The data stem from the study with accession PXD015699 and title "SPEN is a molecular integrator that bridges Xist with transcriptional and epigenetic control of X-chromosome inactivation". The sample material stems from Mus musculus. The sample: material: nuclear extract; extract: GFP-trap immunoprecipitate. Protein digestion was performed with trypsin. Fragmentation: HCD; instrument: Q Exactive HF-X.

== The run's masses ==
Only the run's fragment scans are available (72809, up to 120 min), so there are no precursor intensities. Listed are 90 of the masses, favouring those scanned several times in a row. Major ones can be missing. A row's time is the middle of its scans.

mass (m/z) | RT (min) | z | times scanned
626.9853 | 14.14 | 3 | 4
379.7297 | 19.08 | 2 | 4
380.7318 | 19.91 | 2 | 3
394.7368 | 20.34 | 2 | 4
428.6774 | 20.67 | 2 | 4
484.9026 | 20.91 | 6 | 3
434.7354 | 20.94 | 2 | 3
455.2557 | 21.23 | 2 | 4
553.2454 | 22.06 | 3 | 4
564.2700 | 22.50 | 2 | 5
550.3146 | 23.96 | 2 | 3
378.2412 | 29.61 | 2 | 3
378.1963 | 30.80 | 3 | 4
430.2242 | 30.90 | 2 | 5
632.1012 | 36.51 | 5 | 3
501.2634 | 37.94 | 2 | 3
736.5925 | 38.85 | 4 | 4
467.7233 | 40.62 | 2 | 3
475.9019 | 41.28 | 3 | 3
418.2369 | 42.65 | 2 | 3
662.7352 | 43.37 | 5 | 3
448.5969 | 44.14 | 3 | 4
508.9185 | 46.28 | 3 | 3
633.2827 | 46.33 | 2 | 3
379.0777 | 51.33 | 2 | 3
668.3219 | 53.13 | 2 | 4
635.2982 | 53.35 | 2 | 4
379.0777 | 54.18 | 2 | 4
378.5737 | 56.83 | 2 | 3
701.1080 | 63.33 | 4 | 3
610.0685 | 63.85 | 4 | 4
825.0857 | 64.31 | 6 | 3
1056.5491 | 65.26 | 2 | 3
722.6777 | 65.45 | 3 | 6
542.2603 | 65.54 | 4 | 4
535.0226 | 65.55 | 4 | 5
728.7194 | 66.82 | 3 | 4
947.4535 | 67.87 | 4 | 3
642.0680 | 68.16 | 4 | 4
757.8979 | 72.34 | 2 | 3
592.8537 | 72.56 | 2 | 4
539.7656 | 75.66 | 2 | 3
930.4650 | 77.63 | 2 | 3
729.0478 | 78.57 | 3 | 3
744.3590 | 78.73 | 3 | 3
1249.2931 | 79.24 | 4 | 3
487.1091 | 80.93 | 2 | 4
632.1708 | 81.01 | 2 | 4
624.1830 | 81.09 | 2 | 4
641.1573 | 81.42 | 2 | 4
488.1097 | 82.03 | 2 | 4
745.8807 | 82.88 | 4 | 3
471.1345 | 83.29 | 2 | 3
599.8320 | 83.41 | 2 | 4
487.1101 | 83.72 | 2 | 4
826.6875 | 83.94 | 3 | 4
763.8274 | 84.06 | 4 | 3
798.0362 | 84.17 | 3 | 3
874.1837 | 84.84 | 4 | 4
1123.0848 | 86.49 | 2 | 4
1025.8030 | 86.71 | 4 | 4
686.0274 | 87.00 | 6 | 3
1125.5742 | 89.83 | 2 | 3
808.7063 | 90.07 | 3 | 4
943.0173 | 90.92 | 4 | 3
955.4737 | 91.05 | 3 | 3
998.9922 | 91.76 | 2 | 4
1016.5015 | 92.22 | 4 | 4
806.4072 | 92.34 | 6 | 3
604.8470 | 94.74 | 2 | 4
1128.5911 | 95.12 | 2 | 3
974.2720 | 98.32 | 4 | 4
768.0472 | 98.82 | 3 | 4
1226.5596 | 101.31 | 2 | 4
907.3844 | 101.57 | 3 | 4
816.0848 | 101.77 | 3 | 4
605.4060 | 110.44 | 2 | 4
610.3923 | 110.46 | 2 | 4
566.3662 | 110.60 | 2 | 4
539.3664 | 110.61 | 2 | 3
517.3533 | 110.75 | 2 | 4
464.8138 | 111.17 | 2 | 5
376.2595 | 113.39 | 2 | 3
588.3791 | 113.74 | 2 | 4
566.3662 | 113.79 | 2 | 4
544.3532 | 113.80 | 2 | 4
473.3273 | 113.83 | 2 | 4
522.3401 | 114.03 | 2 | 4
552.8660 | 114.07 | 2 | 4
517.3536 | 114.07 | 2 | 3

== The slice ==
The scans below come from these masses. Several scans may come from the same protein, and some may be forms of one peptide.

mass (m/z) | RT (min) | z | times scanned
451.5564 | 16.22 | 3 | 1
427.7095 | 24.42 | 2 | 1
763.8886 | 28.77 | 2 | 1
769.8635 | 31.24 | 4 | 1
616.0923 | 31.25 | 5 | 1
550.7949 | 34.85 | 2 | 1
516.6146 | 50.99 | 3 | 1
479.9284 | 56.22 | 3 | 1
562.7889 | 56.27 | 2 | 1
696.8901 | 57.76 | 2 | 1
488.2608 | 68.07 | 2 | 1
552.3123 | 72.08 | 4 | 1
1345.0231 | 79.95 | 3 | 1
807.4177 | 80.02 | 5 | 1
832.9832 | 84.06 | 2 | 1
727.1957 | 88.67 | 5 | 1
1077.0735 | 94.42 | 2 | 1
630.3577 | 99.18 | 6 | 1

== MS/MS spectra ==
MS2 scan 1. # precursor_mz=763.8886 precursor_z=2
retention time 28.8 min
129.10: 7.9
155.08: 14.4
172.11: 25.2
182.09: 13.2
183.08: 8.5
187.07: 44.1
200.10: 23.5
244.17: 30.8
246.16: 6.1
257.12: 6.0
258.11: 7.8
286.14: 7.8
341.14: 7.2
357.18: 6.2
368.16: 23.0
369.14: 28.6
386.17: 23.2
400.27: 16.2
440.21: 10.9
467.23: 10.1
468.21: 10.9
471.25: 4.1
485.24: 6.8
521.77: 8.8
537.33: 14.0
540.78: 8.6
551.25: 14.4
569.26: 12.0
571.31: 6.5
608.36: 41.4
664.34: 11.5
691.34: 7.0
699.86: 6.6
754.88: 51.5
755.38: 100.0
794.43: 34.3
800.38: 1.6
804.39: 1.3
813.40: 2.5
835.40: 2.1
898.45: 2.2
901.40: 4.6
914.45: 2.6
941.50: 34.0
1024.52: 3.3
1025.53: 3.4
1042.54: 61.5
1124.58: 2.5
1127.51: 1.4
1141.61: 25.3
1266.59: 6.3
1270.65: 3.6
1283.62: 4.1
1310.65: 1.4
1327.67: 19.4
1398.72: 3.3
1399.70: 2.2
Fragment annotation: 244.17 y2 | 400.27 y3 | 537.33 y4 | 608.36 y5 | 794.43 y7 | 941.50 y8 | 471.25 y8^2 | 1042.54 y9 | 521.77 y9^2 | 1141.61 y10 | 571.31 y10^2 | 1270.65 y11 | 1327.67 y12 | 664.34 y12^2 | 1398.72 y13 | 699.86 y13^2 | 200.10 b2 | 257.12 b3 | 386.17 b4 | 485.24 b5 | 804.39 b8 | 1127.51 b11 | 1283.62 b12 | 129.10 y1-H2O | 1024.52 y9-H2O | 1025.53 y9-NH3 | 1124.58 y10-NH3 | 1310.65 y12-NH3 | 182.09 b2-H2O | 183.08 b2-NH3 | 368.16 b4-H2O | 369.14 b4-NH3 | 467.23 b5-H2O | 468.21 b5-NH3 | 569.26 b6-NH3 | 901.40 b9-H2O | 1266.59 b12-NH3 | 172.11 a2 | 754.88 parent-H2O^2 | 755.38 parent-NH3^2 | 187.07 internal GE | 258.11 internal AGE | 286.14 internal GEV | 357.18 internal AGEV
Matches:
- QAGEVTFADAHRPK (0.99)
From: Serine/arginine-rich splicing factor 5 (Srsf5, O35326)

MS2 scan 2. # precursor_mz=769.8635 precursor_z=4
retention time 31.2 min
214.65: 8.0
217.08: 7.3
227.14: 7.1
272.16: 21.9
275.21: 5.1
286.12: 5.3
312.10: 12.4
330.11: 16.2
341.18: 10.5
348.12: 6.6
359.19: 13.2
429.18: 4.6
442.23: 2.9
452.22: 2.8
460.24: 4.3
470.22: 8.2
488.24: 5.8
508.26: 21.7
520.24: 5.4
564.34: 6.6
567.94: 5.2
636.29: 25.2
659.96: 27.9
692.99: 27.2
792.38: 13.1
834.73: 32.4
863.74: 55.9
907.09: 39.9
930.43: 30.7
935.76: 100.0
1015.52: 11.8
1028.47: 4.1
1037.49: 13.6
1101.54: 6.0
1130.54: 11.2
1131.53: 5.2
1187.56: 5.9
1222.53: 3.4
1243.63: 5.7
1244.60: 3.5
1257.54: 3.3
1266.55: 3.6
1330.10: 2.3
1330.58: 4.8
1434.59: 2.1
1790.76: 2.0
Fragment annotation: 275.21 y2 | 564.34 y5 | 1015.52 y9 | 508.26 y9^2 | 1130.54 y10 | 1243.63 y11 | 1037.49 y19^2 | 1101.54 y20^2 | 1187.56 y22^2 | 834.73 y24^3 | 863.74 y25^3 | 935.76 y27^3 | 272.16 b3 | 359.19 b4 | 488.24 b5 | 1028.47 y19-H2O^2 | 341.18 b4-H2O | 470.22 b5-H2O | 460.24 a5 | 217.08 internal SE
Matches:
- TGLSESGAGDKSQDDSGLQLDHGQESTTKK (0.90)
From: PWWP domain-containing DNA repair factor 3A (Pwwp3a, Q6DID5)

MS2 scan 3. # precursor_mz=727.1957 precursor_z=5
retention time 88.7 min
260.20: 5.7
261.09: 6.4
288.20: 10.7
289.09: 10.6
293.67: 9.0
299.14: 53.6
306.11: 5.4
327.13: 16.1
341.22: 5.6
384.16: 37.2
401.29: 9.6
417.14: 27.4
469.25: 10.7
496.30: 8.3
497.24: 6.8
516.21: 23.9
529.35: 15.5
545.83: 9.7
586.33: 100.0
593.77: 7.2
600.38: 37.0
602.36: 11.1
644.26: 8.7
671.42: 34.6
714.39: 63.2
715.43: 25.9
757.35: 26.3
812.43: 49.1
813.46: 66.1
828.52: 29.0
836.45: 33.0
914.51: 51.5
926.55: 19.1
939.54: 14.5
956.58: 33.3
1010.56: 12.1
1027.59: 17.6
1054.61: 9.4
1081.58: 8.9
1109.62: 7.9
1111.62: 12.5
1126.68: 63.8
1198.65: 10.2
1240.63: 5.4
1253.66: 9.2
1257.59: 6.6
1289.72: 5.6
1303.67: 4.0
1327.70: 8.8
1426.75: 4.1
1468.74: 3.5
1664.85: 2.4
Fragment annotation: 288.20 y2 | 401.29 y3 | 529.35 y4 | 600.38 y5 | 671.42 y6 | 914.51 y8 | 1027.59 y9 | 1081.58 b20^2 | 812.43 b23^3 | 1253.66 b24^2 | 1010.56 y9-NH3 | 1109.62 y10-NH3
Matches:
- ANQTKEGLPVALEKHILGFDTGDAVLNEAAQILR (0.90)
From: RNA transcription, translation and transport factor protein (RTRAF, Q9CQE8)
Looks chimeric with: YYGLQILENVIK (2+, m/z 726.91): 260.20 y2 | 327.13 b2 | 384.16 b3 | 602.36 y5 | 715.43 y6 | 828.52 y7 | 956.58 y8 | 1126.68 y10

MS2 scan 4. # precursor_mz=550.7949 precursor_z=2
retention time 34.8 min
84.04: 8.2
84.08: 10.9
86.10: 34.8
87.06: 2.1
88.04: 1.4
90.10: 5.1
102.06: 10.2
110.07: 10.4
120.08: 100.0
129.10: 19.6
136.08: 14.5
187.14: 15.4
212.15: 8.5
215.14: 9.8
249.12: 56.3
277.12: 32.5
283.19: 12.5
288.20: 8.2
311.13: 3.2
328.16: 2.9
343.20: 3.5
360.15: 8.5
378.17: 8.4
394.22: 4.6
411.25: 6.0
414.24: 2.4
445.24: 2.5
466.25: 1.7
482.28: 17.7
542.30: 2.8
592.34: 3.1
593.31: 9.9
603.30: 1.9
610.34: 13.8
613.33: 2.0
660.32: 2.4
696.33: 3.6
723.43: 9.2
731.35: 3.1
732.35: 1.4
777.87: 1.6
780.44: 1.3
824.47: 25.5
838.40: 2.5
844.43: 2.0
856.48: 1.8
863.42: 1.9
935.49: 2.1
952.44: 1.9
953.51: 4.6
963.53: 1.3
Fragment annotation: 212.15 y2 | 283.19 y3 | 411.25 y4 | 482.28 y5 | 610.34 y6 | 723.43 y7 | 824.47 y8 | 953.51 y9 | 277.12 b2 | 378.17 b3 | 394.22 y4-NH3 | 593.31 y6-NH3 | 360.15 b3-H2O | 249.12 a2 | 187.14 internal TL-CO | 215.14 internal TL | 328.16 internal QAQ | 343.20 internal TLQ | 414.24 internal TLQA | 84.04 immonium E-H2O | 86.10 immonium L/I | 102.06 immonium E | 120.08 immonium F
Matches:
- FETLQAQAGK[Label:13C(6)15N(2)] (0.99)

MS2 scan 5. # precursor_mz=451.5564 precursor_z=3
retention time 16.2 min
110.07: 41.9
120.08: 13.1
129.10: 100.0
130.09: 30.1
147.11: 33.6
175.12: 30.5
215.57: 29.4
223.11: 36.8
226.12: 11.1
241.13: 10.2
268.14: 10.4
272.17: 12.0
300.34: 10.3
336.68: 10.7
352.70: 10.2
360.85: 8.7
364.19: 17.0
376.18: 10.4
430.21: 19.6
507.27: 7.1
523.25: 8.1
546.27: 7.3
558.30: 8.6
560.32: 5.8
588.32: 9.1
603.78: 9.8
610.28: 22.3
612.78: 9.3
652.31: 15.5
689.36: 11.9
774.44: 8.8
Fragment annotation: 147.11 y1 | 376.18 y3 | 523.25 y4 | 610.28 y5 | 430.21 b4 | 558.30 b5 | 546.27 b10^2 | 603.78 b11^2 | 129.10 y1-H2O | 130.09 y1-NH3 | 241.13 b2-NH3 | 120.08 immonium F
Matches:
- TRGDKGQSFNDK (0.99)
From: Isoform 3 of Disks large homolog 1 (Dlg1, Q811D0-3)

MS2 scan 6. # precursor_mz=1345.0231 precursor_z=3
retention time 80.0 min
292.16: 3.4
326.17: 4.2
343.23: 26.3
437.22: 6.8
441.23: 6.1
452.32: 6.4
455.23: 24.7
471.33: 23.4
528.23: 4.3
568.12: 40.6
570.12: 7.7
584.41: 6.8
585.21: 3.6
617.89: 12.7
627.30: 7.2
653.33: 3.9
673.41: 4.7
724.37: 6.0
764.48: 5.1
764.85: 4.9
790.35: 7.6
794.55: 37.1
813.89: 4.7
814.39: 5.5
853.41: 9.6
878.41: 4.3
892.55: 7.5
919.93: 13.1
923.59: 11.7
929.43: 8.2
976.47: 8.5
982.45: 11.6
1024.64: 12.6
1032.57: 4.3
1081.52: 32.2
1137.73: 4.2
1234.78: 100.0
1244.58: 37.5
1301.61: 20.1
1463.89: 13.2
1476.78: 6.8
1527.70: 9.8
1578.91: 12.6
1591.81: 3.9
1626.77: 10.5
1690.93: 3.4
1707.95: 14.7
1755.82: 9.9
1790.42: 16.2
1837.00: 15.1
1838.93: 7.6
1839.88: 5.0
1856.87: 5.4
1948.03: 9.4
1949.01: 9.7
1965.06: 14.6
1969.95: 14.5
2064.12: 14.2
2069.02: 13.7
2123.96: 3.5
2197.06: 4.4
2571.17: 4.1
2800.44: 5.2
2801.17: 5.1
Fragment annotation: 343.23 y3 | 471.33 y4 | 584.41 y5 | 794.55 y7 | 923.59 y8 | 1024.64 y9 | 1137.73 y10 | 1234.78 y11 | 617.89 y11^2 | 1463.89 y13 | 1578.91 y14 | 1707.95 y15 | 1837.00 y16 | 1965.06 y17 | 2064.12 y18 | 1032.57 y18^2 | 1476.78 y26^2 | 292.16 b2 | 455.23 b3 | 653.33 b5 | 724.37 b6 | 853.41 b7 | 982.45 b8 | 1081.52 b9 | 1244.58 b10 | 1301.61 b11 | 1527.70 b13 | 1626.77 b14 | 813.89 b14^2 | 1755.82 b15 | 878.41 b15^2 | 1856.87 b16 | 1969.95 b17 | 2069.02 b18 | 2197.06 b19 | 673.41 y12-NH3^2 | 1690.93 y15-NH3 | 1948.03 y17-NH3 | 437.22 b3-H2O | 919.93 b16-H2O^2 | 976.47 b17-H2O^2 | 326.17 internal PEV | 441.23 internal PLTE | 452.32 internal PIIK | 528.23 internal PTAEE | 627.30 internal PTAEEV | 814.39 b14^2 iso1
Matches:
- KYYPTAEEVYGPEVETIVQEEDTQPLTEPIIKPVK (0.99)
From: 116 kDa U5 small nuclear ribonucleoprotein component (Eftud2, O08810)

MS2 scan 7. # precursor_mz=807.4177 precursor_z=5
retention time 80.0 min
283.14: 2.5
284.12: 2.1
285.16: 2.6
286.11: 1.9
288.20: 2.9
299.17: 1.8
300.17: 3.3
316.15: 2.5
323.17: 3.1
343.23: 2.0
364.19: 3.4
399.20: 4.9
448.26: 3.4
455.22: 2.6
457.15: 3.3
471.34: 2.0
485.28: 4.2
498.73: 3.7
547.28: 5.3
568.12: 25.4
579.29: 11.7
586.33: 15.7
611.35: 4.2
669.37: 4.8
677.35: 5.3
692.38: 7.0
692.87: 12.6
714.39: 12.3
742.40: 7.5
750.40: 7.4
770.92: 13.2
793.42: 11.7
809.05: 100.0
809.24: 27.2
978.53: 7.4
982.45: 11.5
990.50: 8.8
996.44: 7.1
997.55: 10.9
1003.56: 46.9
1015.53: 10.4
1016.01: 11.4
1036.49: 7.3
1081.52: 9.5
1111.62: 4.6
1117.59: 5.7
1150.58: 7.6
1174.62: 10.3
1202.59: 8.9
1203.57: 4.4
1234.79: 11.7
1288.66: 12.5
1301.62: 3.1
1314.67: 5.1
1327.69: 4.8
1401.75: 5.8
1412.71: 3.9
The same neutral mass as scan 6, in a different charge state and at about the same time. Recurring here: that scan's b3, b8, b9, b11, y3, y4 and y11.
Fragment annotation: 343.23 y3 | 471.34 y4 | 1234.79 y11 | 455.22 b3 | 982.45 b8 | 1081.52 b9 | 1301.62 b11
Matches:
- KYYPTAEEVYGPEVETIVQEEDTQPLTEPIIKPVK (0.60)
From: 116 kDa U5 small nuclear ribonucleoprotein component (Eftud2, O08810), if the peptide is right

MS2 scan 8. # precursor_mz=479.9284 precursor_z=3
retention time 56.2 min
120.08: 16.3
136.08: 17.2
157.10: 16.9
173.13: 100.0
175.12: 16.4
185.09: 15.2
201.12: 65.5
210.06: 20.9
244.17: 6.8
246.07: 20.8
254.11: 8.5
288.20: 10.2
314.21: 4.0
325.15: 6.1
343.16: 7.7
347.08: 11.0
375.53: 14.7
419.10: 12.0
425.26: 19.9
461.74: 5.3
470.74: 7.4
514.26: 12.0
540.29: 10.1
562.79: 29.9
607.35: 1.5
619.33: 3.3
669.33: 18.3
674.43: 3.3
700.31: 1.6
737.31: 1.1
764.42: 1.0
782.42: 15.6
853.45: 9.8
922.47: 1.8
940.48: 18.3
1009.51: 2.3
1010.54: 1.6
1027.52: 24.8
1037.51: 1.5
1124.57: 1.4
Fragment annotation: 175.12 y1 | 288.20 y2 | 425.26 y3 | 540.29 y4 | 669.33 y5 | 782.42 y6 | 853.45 y7 | 940.48 y8 | 470.74 y8^2 | 1027.52 y9 | 514.26 y9^2 | 1124.57 y10 | 562.79 y10^2 | 375.53 y10^3 | 619.33 y11^2 | 201.12 b2 | 314.21 b3 | 922.47 y8-H2O | 461.74 y8-H2O^2 | 1009.51 y9-H2O | 173.13 a2 | 157.10 internal PS-CO | 185.09 internal PS | 343.16 internal PSSA
Matches:
- SLLPSSALEDHLR (0.99)
From: PWWP domain-containing DNA repair factor 3A (Pwwp3a, Q6DID5)

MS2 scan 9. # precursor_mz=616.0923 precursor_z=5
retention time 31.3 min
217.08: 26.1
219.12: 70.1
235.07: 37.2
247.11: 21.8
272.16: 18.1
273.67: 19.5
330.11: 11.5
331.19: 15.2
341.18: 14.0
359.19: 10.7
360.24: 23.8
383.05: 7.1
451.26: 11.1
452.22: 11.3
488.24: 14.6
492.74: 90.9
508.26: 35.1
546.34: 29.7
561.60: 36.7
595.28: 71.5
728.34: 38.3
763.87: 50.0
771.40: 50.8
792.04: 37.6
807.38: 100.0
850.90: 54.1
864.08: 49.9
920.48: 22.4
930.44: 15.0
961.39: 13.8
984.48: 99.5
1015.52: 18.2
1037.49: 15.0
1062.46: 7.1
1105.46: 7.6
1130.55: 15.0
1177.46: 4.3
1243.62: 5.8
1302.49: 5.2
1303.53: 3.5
Same neutral mass as scan 2, in a different charge state and at about the same time. Recurring here: scan 2's b3, b4, b5, y9, y9^2, y10, y11 and y19^2.
Fragment annotation: 1015.52 y9 | 508.26 y9^2 | 1130.55 y10 | 1243.62 y11 | 771.40 y14^2 | 1037.49 y19^2 | 792.04 y22^3 | 272.16 b3 | 359.19 b4 | 488.24 b5 | 341.18 b4-H2O
Matches:
- TGLSESGAGDKSQDDSGLQLDHGQESTTKK (0.90)
From: PWWP domain-containing DNA repair factor 3A (Pwwp3a, Q6DID5)

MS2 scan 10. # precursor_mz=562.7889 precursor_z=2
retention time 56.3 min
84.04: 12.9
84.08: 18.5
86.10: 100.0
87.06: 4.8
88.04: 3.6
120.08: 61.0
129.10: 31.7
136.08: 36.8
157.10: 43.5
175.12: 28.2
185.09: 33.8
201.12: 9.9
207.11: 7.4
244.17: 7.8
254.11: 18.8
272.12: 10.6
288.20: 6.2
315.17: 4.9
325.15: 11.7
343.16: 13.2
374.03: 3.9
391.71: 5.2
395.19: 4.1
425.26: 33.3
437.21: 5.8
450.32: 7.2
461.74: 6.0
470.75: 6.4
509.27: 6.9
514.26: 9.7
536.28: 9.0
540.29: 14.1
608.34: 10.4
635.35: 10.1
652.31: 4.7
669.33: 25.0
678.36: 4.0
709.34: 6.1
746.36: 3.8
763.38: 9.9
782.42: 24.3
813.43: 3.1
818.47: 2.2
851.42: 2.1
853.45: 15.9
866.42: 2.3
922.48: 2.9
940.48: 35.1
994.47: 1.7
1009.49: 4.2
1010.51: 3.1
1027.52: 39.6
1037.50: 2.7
Relative to scan 8, this peptide measures about 313.20 Da lighter. Recurring here: scan 8's y4, y5, y6, y7, y8, y8^2, y9 and y9^2.
Fragment annotation: 175.12 y1 | 288.20 y2 | 425.26 y3 | 540.29 y4 | 669.33 y5 | 782.42 y6 | 391.71 y6^2 | 853.45 y7 | 940.48 y8 | 470.75 y8^2 | 1027.52 y9 | 514.26 y9^2 | 185.09 b2 | 272.12 b3 | 343.16 b4 | 922.48 y8-H2O | 461.74 y8-H2O^2 | 254.11 b3-H2O | 325.15 b4-H2O | 157.10 a2 | 315.17 a4 | 84.04 immonium E-H2O | 86.10 immonium L/I | 88.04 immonium D
Matches:
- PSSALEDHLR (0.99)
From: PWWP domain-containing DNA repair factor 3A (Pwwp3a, Q6DID5)

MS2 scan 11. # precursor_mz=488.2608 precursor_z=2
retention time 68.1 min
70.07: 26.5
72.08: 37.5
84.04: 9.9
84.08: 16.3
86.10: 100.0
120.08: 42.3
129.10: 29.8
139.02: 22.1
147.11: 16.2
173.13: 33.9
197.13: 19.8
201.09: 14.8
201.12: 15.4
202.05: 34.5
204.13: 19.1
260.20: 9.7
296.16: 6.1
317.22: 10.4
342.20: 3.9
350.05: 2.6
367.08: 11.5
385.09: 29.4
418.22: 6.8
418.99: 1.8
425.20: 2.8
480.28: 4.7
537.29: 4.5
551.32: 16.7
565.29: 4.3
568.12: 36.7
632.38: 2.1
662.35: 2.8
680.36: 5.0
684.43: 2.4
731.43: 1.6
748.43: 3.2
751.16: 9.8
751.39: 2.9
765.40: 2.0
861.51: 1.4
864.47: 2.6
Fragment annotation: 480.28 y3 | 551.32 y4 | 680.36 y5 | 296.16 b2 | 425.20 b3 | 662.35 b5 | 84.04 immonium E-H2O
Matches:
- ER[Label:13C(6)15N(4)]EAR[Label:13C(6)15N(4)]ER[Label:13C(6)15N(4)] (0.50)
- EALERTEK (0.05)
From: Atrophin-1 (Atn1, O35126), if the peptide is right

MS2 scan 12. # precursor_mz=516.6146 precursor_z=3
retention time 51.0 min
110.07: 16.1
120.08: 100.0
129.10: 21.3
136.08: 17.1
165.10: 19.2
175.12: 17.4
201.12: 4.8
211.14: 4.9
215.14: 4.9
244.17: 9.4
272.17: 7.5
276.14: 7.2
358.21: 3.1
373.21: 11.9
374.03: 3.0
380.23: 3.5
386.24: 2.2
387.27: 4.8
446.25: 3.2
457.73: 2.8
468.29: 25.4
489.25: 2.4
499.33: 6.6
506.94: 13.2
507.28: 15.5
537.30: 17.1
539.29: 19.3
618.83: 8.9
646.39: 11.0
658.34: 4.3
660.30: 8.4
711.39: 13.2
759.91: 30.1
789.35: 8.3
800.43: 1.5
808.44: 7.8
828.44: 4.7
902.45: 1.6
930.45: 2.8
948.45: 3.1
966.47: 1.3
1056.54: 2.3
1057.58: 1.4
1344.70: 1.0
Fragment annotation: 244.17 y2 | 358.21 y3 | 489.25 y4 | 660.30 y6 | 789.35 y7 | 902.45 y8 | 386.24 b4 | 499.33 b5 | 646.39 b6 | 129.10 y1-H2O | 120.08 immonium F
Matches:
- KASVLFIEGNMNPK (0.99)
From: PWWP domain-containing DNA repair factor 3A (Pwwp3a, Q6DID5)

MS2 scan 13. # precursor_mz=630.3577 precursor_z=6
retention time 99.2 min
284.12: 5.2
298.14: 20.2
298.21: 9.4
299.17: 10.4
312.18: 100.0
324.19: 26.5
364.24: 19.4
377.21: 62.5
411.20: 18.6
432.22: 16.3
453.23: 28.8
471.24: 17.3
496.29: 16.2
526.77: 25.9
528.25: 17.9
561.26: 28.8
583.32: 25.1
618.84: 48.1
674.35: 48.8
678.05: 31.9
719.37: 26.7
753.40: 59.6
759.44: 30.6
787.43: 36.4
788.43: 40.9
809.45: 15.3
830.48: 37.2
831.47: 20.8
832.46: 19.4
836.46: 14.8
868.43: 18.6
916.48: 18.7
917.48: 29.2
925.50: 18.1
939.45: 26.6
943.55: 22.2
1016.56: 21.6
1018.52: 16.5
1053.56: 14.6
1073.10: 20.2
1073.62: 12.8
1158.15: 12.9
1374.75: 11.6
Fragment annotation: 312.18 y2 | 528.25 y4 | 753.40 y6 | 377.21 y6^2 | 868.43 y7 | 583.32 y10^2 | 618.84 y11^2 | 364.24 b3 | 830.48 b7-H2O | 284.12 internal ADP | 298.21 internal AII | 299.17 internal AVQ
Matches:
- LLHIEELRELQTKINEAIVAVQAIIADPKTDHR (0.90)
From: RNA transcription, translation and transport factor protein (RTRAF, Q9CQE8)

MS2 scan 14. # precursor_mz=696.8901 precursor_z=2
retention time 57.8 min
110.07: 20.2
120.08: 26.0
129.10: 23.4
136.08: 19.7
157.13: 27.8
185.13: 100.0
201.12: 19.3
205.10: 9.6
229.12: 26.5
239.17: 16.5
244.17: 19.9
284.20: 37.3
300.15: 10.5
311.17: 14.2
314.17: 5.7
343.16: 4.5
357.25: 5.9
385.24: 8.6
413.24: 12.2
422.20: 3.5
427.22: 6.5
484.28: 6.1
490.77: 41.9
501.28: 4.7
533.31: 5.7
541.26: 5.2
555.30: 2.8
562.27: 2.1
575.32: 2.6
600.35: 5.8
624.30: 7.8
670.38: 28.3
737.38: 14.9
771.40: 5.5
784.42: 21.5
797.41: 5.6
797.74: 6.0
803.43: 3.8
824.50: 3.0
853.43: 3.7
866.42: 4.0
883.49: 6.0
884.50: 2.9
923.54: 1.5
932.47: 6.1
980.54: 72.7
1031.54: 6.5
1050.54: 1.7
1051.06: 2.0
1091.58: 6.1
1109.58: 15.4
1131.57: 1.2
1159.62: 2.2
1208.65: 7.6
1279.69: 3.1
Fragment annotation: 244.17 y2 | 357.25 y3 | 670.38 y6 | 784.42 y7 | 883.49 y8 | 980.54 y9 | 490.77 y9^2 | 1109.58 y10 | 555.30 y10^2 | 1208.65 y11 | 1279.69 y12 | 185.13 b2 | 284.20 b3 | 413.24 b4 | 129.10 y1-H2O | 1091.58 y10-H2O | 803.43 b8-NH3 | 157.13 a2 | 385.24 a4 | 201.12 internal VE-CO | 229.12 internal VE | 300.15 internal AVE | 311.17 internal PVN | 427.22 internal PSEL | 624.30 internal PVNPSE
Matches:
- IAVEPVNPSELPK (0.99)
From: 116 kDa U5 small nuclear ribonucleoprotein component (Eftud2, O08810)

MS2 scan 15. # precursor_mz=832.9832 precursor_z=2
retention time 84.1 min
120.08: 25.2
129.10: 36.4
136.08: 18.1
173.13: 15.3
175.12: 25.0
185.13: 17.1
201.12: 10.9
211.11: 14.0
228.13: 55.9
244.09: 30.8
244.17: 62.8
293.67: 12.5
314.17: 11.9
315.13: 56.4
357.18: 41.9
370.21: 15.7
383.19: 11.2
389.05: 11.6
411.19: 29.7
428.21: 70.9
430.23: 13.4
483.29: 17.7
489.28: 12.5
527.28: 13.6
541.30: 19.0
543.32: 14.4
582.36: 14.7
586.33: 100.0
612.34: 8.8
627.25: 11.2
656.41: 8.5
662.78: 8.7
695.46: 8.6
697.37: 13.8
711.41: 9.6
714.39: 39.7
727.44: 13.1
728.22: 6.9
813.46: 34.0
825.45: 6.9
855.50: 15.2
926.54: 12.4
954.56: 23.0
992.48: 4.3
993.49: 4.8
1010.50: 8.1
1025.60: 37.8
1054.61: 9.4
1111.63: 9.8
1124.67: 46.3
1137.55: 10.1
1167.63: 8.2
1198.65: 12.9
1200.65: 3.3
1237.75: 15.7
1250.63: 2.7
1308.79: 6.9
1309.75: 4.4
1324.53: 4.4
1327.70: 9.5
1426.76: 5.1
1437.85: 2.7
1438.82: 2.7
Fragment annotation: 244.17 y2 | 430.23 y4 | 543.32 y5 | 656.41 y6 | 727.44 y7 | 855.50 y8 | 954.56 y9 | 1025.60 y10 | 1124.67 y11 | 1237.75 y12 | 1308.79 y13 | 1437.85 y14 | 228.13 b2 | 357.18 b3 | 428.21 b4 | 541.30 b5 | 711.41 b7 | 129.10 y1-H2O | 211.11 b2-NH3 | 411.19 b4-NH3 | 185.13 internal AI | 244.09 internal NE | 314.17 internal EAI | 315.13 internal NEA | 370.21 internal AVQA
Matches:
- INEAIVAVQAIIADPK (0.99)
From: RNA transcription, translation and transport factor protein (RTRAF, Q9CQE8)

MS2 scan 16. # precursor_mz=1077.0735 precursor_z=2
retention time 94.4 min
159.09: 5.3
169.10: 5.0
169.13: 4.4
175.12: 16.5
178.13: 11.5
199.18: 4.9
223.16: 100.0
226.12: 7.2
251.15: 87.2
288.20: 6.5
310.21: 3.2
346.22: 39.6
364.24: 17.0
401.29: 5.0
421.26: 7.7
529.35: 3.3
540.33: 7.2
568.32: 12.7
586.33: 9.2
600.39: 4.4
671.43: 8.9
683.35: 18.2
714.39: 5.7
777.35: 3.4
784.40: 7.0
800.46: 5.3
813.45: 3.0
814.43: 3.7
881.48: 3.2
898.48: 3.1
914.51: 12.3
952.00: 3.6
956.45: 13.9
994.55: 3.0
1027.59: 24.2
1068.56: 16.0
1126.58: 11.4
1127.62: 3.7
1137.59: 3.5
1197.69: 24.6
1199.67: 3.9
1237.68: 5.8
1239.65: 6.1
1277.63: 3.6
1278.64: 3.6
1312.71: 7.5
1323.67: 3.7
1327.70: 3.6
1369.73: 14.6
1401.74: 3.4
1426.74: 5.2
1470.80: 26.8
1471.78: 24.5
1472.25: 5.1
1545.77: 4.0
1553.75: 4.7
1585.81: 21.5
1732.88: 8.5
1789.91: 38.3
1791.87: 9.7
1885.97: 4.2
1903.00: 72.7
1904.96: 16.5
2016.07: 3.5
Compared with scan 3, this peptide measures about 1478.81 Da lighter. The peaks in common include scan 3's y2, y3, y4, y5, y6, y8 and y9.
Fragment annotation: 175.12 y1 | 288.20 y2 | 401.29 y3 | 529.35 y4 | 600.39 y5 | 671.43 y6 | 800.46 y7 | 914.51 y8 | 1027.59 y9 | 1197.69 y11 | 1312.71 y12 | 1369.73 y13 | 1470.80 y14 | 1585.81 y15 | 1732.88 y16 | 1789.91 y17 | 1903.00 y18 | 952.00 y18^2 | 2016.07 y19 | 251.15 b2 | 364.24 b3 | 421.26 b4 | 568.32 b5 | 683.35 b6 | 784.40 b7 | 956.45 b9 | 1239.65 b12 | 1553.75 b15 | 1885.97 y18-NH3 | 346.22 b3-H2O | 223.16 a2 | 540.33 a5 | 1068.56 parent-NH3^2
Matches:
- HILGFDTGDAVLNEAAQILR (0.99)
From: RNA transcription, translation and transport factor protein (RTRAF, Q9CQE8)

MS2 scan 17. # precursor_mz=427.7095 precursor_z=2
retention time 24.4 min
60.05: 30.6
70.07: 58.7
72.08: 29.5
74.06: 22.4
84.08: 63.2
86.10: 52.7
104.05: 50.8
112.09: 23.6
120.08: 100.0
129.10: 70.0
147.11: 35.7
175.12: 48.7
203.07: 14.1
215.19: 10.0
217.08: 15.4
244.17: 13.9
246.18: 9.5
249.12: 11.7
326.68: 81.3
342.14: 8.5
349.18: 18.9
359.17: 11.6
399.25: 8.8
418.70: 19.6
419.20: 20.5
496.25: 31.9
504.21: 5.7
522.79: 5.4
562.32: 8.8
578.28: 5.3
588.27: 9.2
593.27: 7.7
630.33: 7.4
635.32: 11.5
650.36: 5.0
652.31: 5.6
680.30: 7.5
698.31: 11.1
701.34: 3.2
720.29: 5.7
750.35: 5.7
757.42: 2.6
Fragment annotation: 175.12 y1 | 349.18 y3 | 496.25 y4 | 326.68 y5^2 | 203.07 b2 | 359.17 b3 | 593.27 b5 | 680.30 b6 | 635.32 y5-NH3 | 750.35 y6-NH3 | 342.14 b3-NH3 | 60.05 a1 | 652.31 a6 | 418.70 parent-H2O^2 | 419.20 parent-NH3^2 | 112.09 immonium R-NH3 | 120.08 immonium F
Matches:
- SDRFSSR (0.98)
From: Serine/arginine-rich splicing factor 5 (Srsf5, O35326)

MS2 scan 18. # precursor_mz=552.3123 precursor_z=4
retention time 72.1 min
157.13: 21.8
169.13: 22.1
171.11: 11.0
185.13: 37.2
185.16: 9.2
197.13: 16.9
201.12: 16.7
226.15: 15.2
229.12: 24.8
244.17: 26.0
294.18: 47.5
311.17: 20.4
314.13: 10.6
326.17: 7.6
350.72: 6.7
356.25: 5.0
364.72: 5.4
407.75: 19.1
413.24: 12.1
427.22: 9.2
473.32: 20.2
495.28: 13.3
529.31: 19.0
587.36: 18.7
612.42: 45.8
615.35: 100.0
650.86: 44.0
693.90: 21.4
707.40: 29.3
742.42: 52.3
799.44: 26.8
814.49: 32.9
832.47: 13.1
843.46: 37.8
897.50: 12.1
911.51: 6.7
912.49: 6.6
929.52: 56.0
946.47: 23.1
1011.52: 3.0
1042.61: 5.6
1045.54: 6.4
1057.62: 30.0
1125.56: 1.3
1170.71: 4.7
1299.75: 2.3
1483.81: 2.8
Compared with scan 14, this peptide measures about 813.45 Da heavier. The peaks in common include that scan's b2 and b4. Moved by the same mass, divided by the ion's charge: scan 14's y2 to 1057.62 (y9 here), y3 to 1170.71 (y10 here), y6 to 1483.81 (y13 here), y9^2 to 897.50 (y16^2 here).
Fragment annotation: 473.32 y4 | 832.47 y7 | 1057.62 y9 | 529.31 y9^2 | 1170.71 y10 | 1299.75 y11 | 693.90 y12^2 | 1483.81 y13 | 742.42 y13^2 | 495.28 y13^3 | 799.44 y14^2 | 897.50 y16^2 | 185.13 b2 | 413.24 b4 | 157.13 a2 | 311.17 internal PVN | 314.13 internal PSE | 326.17 internal VEP | 427.22 internal PSEL
Matches:
- IAVEPVNPSELPKMLDGLRK (0.98)
From: 116 kDa U5 small nuclear ribonucleoprotein component (Eftud2, O08810)

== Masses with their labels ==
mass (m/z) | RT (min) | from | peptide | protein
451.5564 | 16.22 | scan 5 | TRGDKGQSFNDK | Dlg1
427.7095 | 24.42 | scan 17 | SDRFSSR | Srsf5
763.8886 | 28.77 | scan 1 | QAGEVTFADAHRPK | Srsf5
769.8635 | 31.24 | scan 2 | TGLSESGAGDKSQDDSGLQLDHGQESTTKK | Pwwp3a
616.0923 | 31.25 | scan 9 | TGLSESGAGDKSQDDSGLQLDHGQESTTKK | Pwwp3a
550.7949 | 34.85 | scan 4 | FETLQAQAGK[Label:13C(6)15N(2)] | -
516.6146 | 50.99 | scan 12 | KASVLFIEGNMNPK | Pwwp3a
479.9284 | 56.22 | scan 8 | SLLPSSALEDHLR | Pwwp3a
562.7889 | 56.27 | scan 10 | PSSALEDHLR | Pwwp3a
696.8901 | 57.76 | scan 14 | IAVEPVNPSELPK | Eftud2
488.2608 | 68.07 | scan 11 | ER[Label:13C(6)15N(4)]EAR[Label:13C(6)15N(4)]ER[Label:13C(6)15N(4)] (only a guess) | Atn1, if the peptide is right
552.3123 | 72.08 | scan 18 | IAVEPVNPSELPKMLDGLRK | Eftud2
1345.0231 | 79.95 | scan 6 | KYYPTAEEVYGPEVETIVQEEDTQPLTEPIIKPVK | Eftud2
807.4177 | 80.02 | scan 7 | KYYPTAEEVYGPEVETIVQEEDTQPLTEPIIKPVK (uncertain) | Eftud2, if the peptide is right
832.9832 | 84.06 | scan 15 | INEAIVAVQAIIADPK | RTRAF
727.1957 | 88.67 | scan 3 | ANQTKEGLPVALEKHILGFDTGDAVLNEAAQILR | RTRAF
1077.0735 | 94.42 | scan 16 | HILGFDTGDAVLNEAAQILR | RTRAF
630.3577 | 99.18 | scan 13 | LLHIEELRELQTKINEAIVAVQAIIADPKTDHR | RTRAF

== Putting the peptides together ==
- Scans 1 and 17: 2 peptides of Serine/arginine-rich splicing factor 5 (Srsf5, O35326). These scans cover residues 86-92 and 130-143 of its 269 residues.
- Scans 2, 8, 9, 10 and 12: 4 peptides of PWWP domain-containing DNA repair factor 3A (Pwwp3a, Q6DID5). These scans cover residues 163-175, 182-211 and 410-423 of its 682 residues.
- Scans 3, 13, 15 and 16: 4 peptides of RNA transcription, translation and transport factor protein (RTRAF, Q9CQE8). These scans cover residues 172-238 of its 244 residues.
- Scans 6, 14 and 18: 3 peptides of 116 kDa U5 small nuclear ribonucleoprotein component (Eftud2, O08810). These scans cover residues 63-97 and 589-608 of its 971 residues. Scan 7 may belong here too.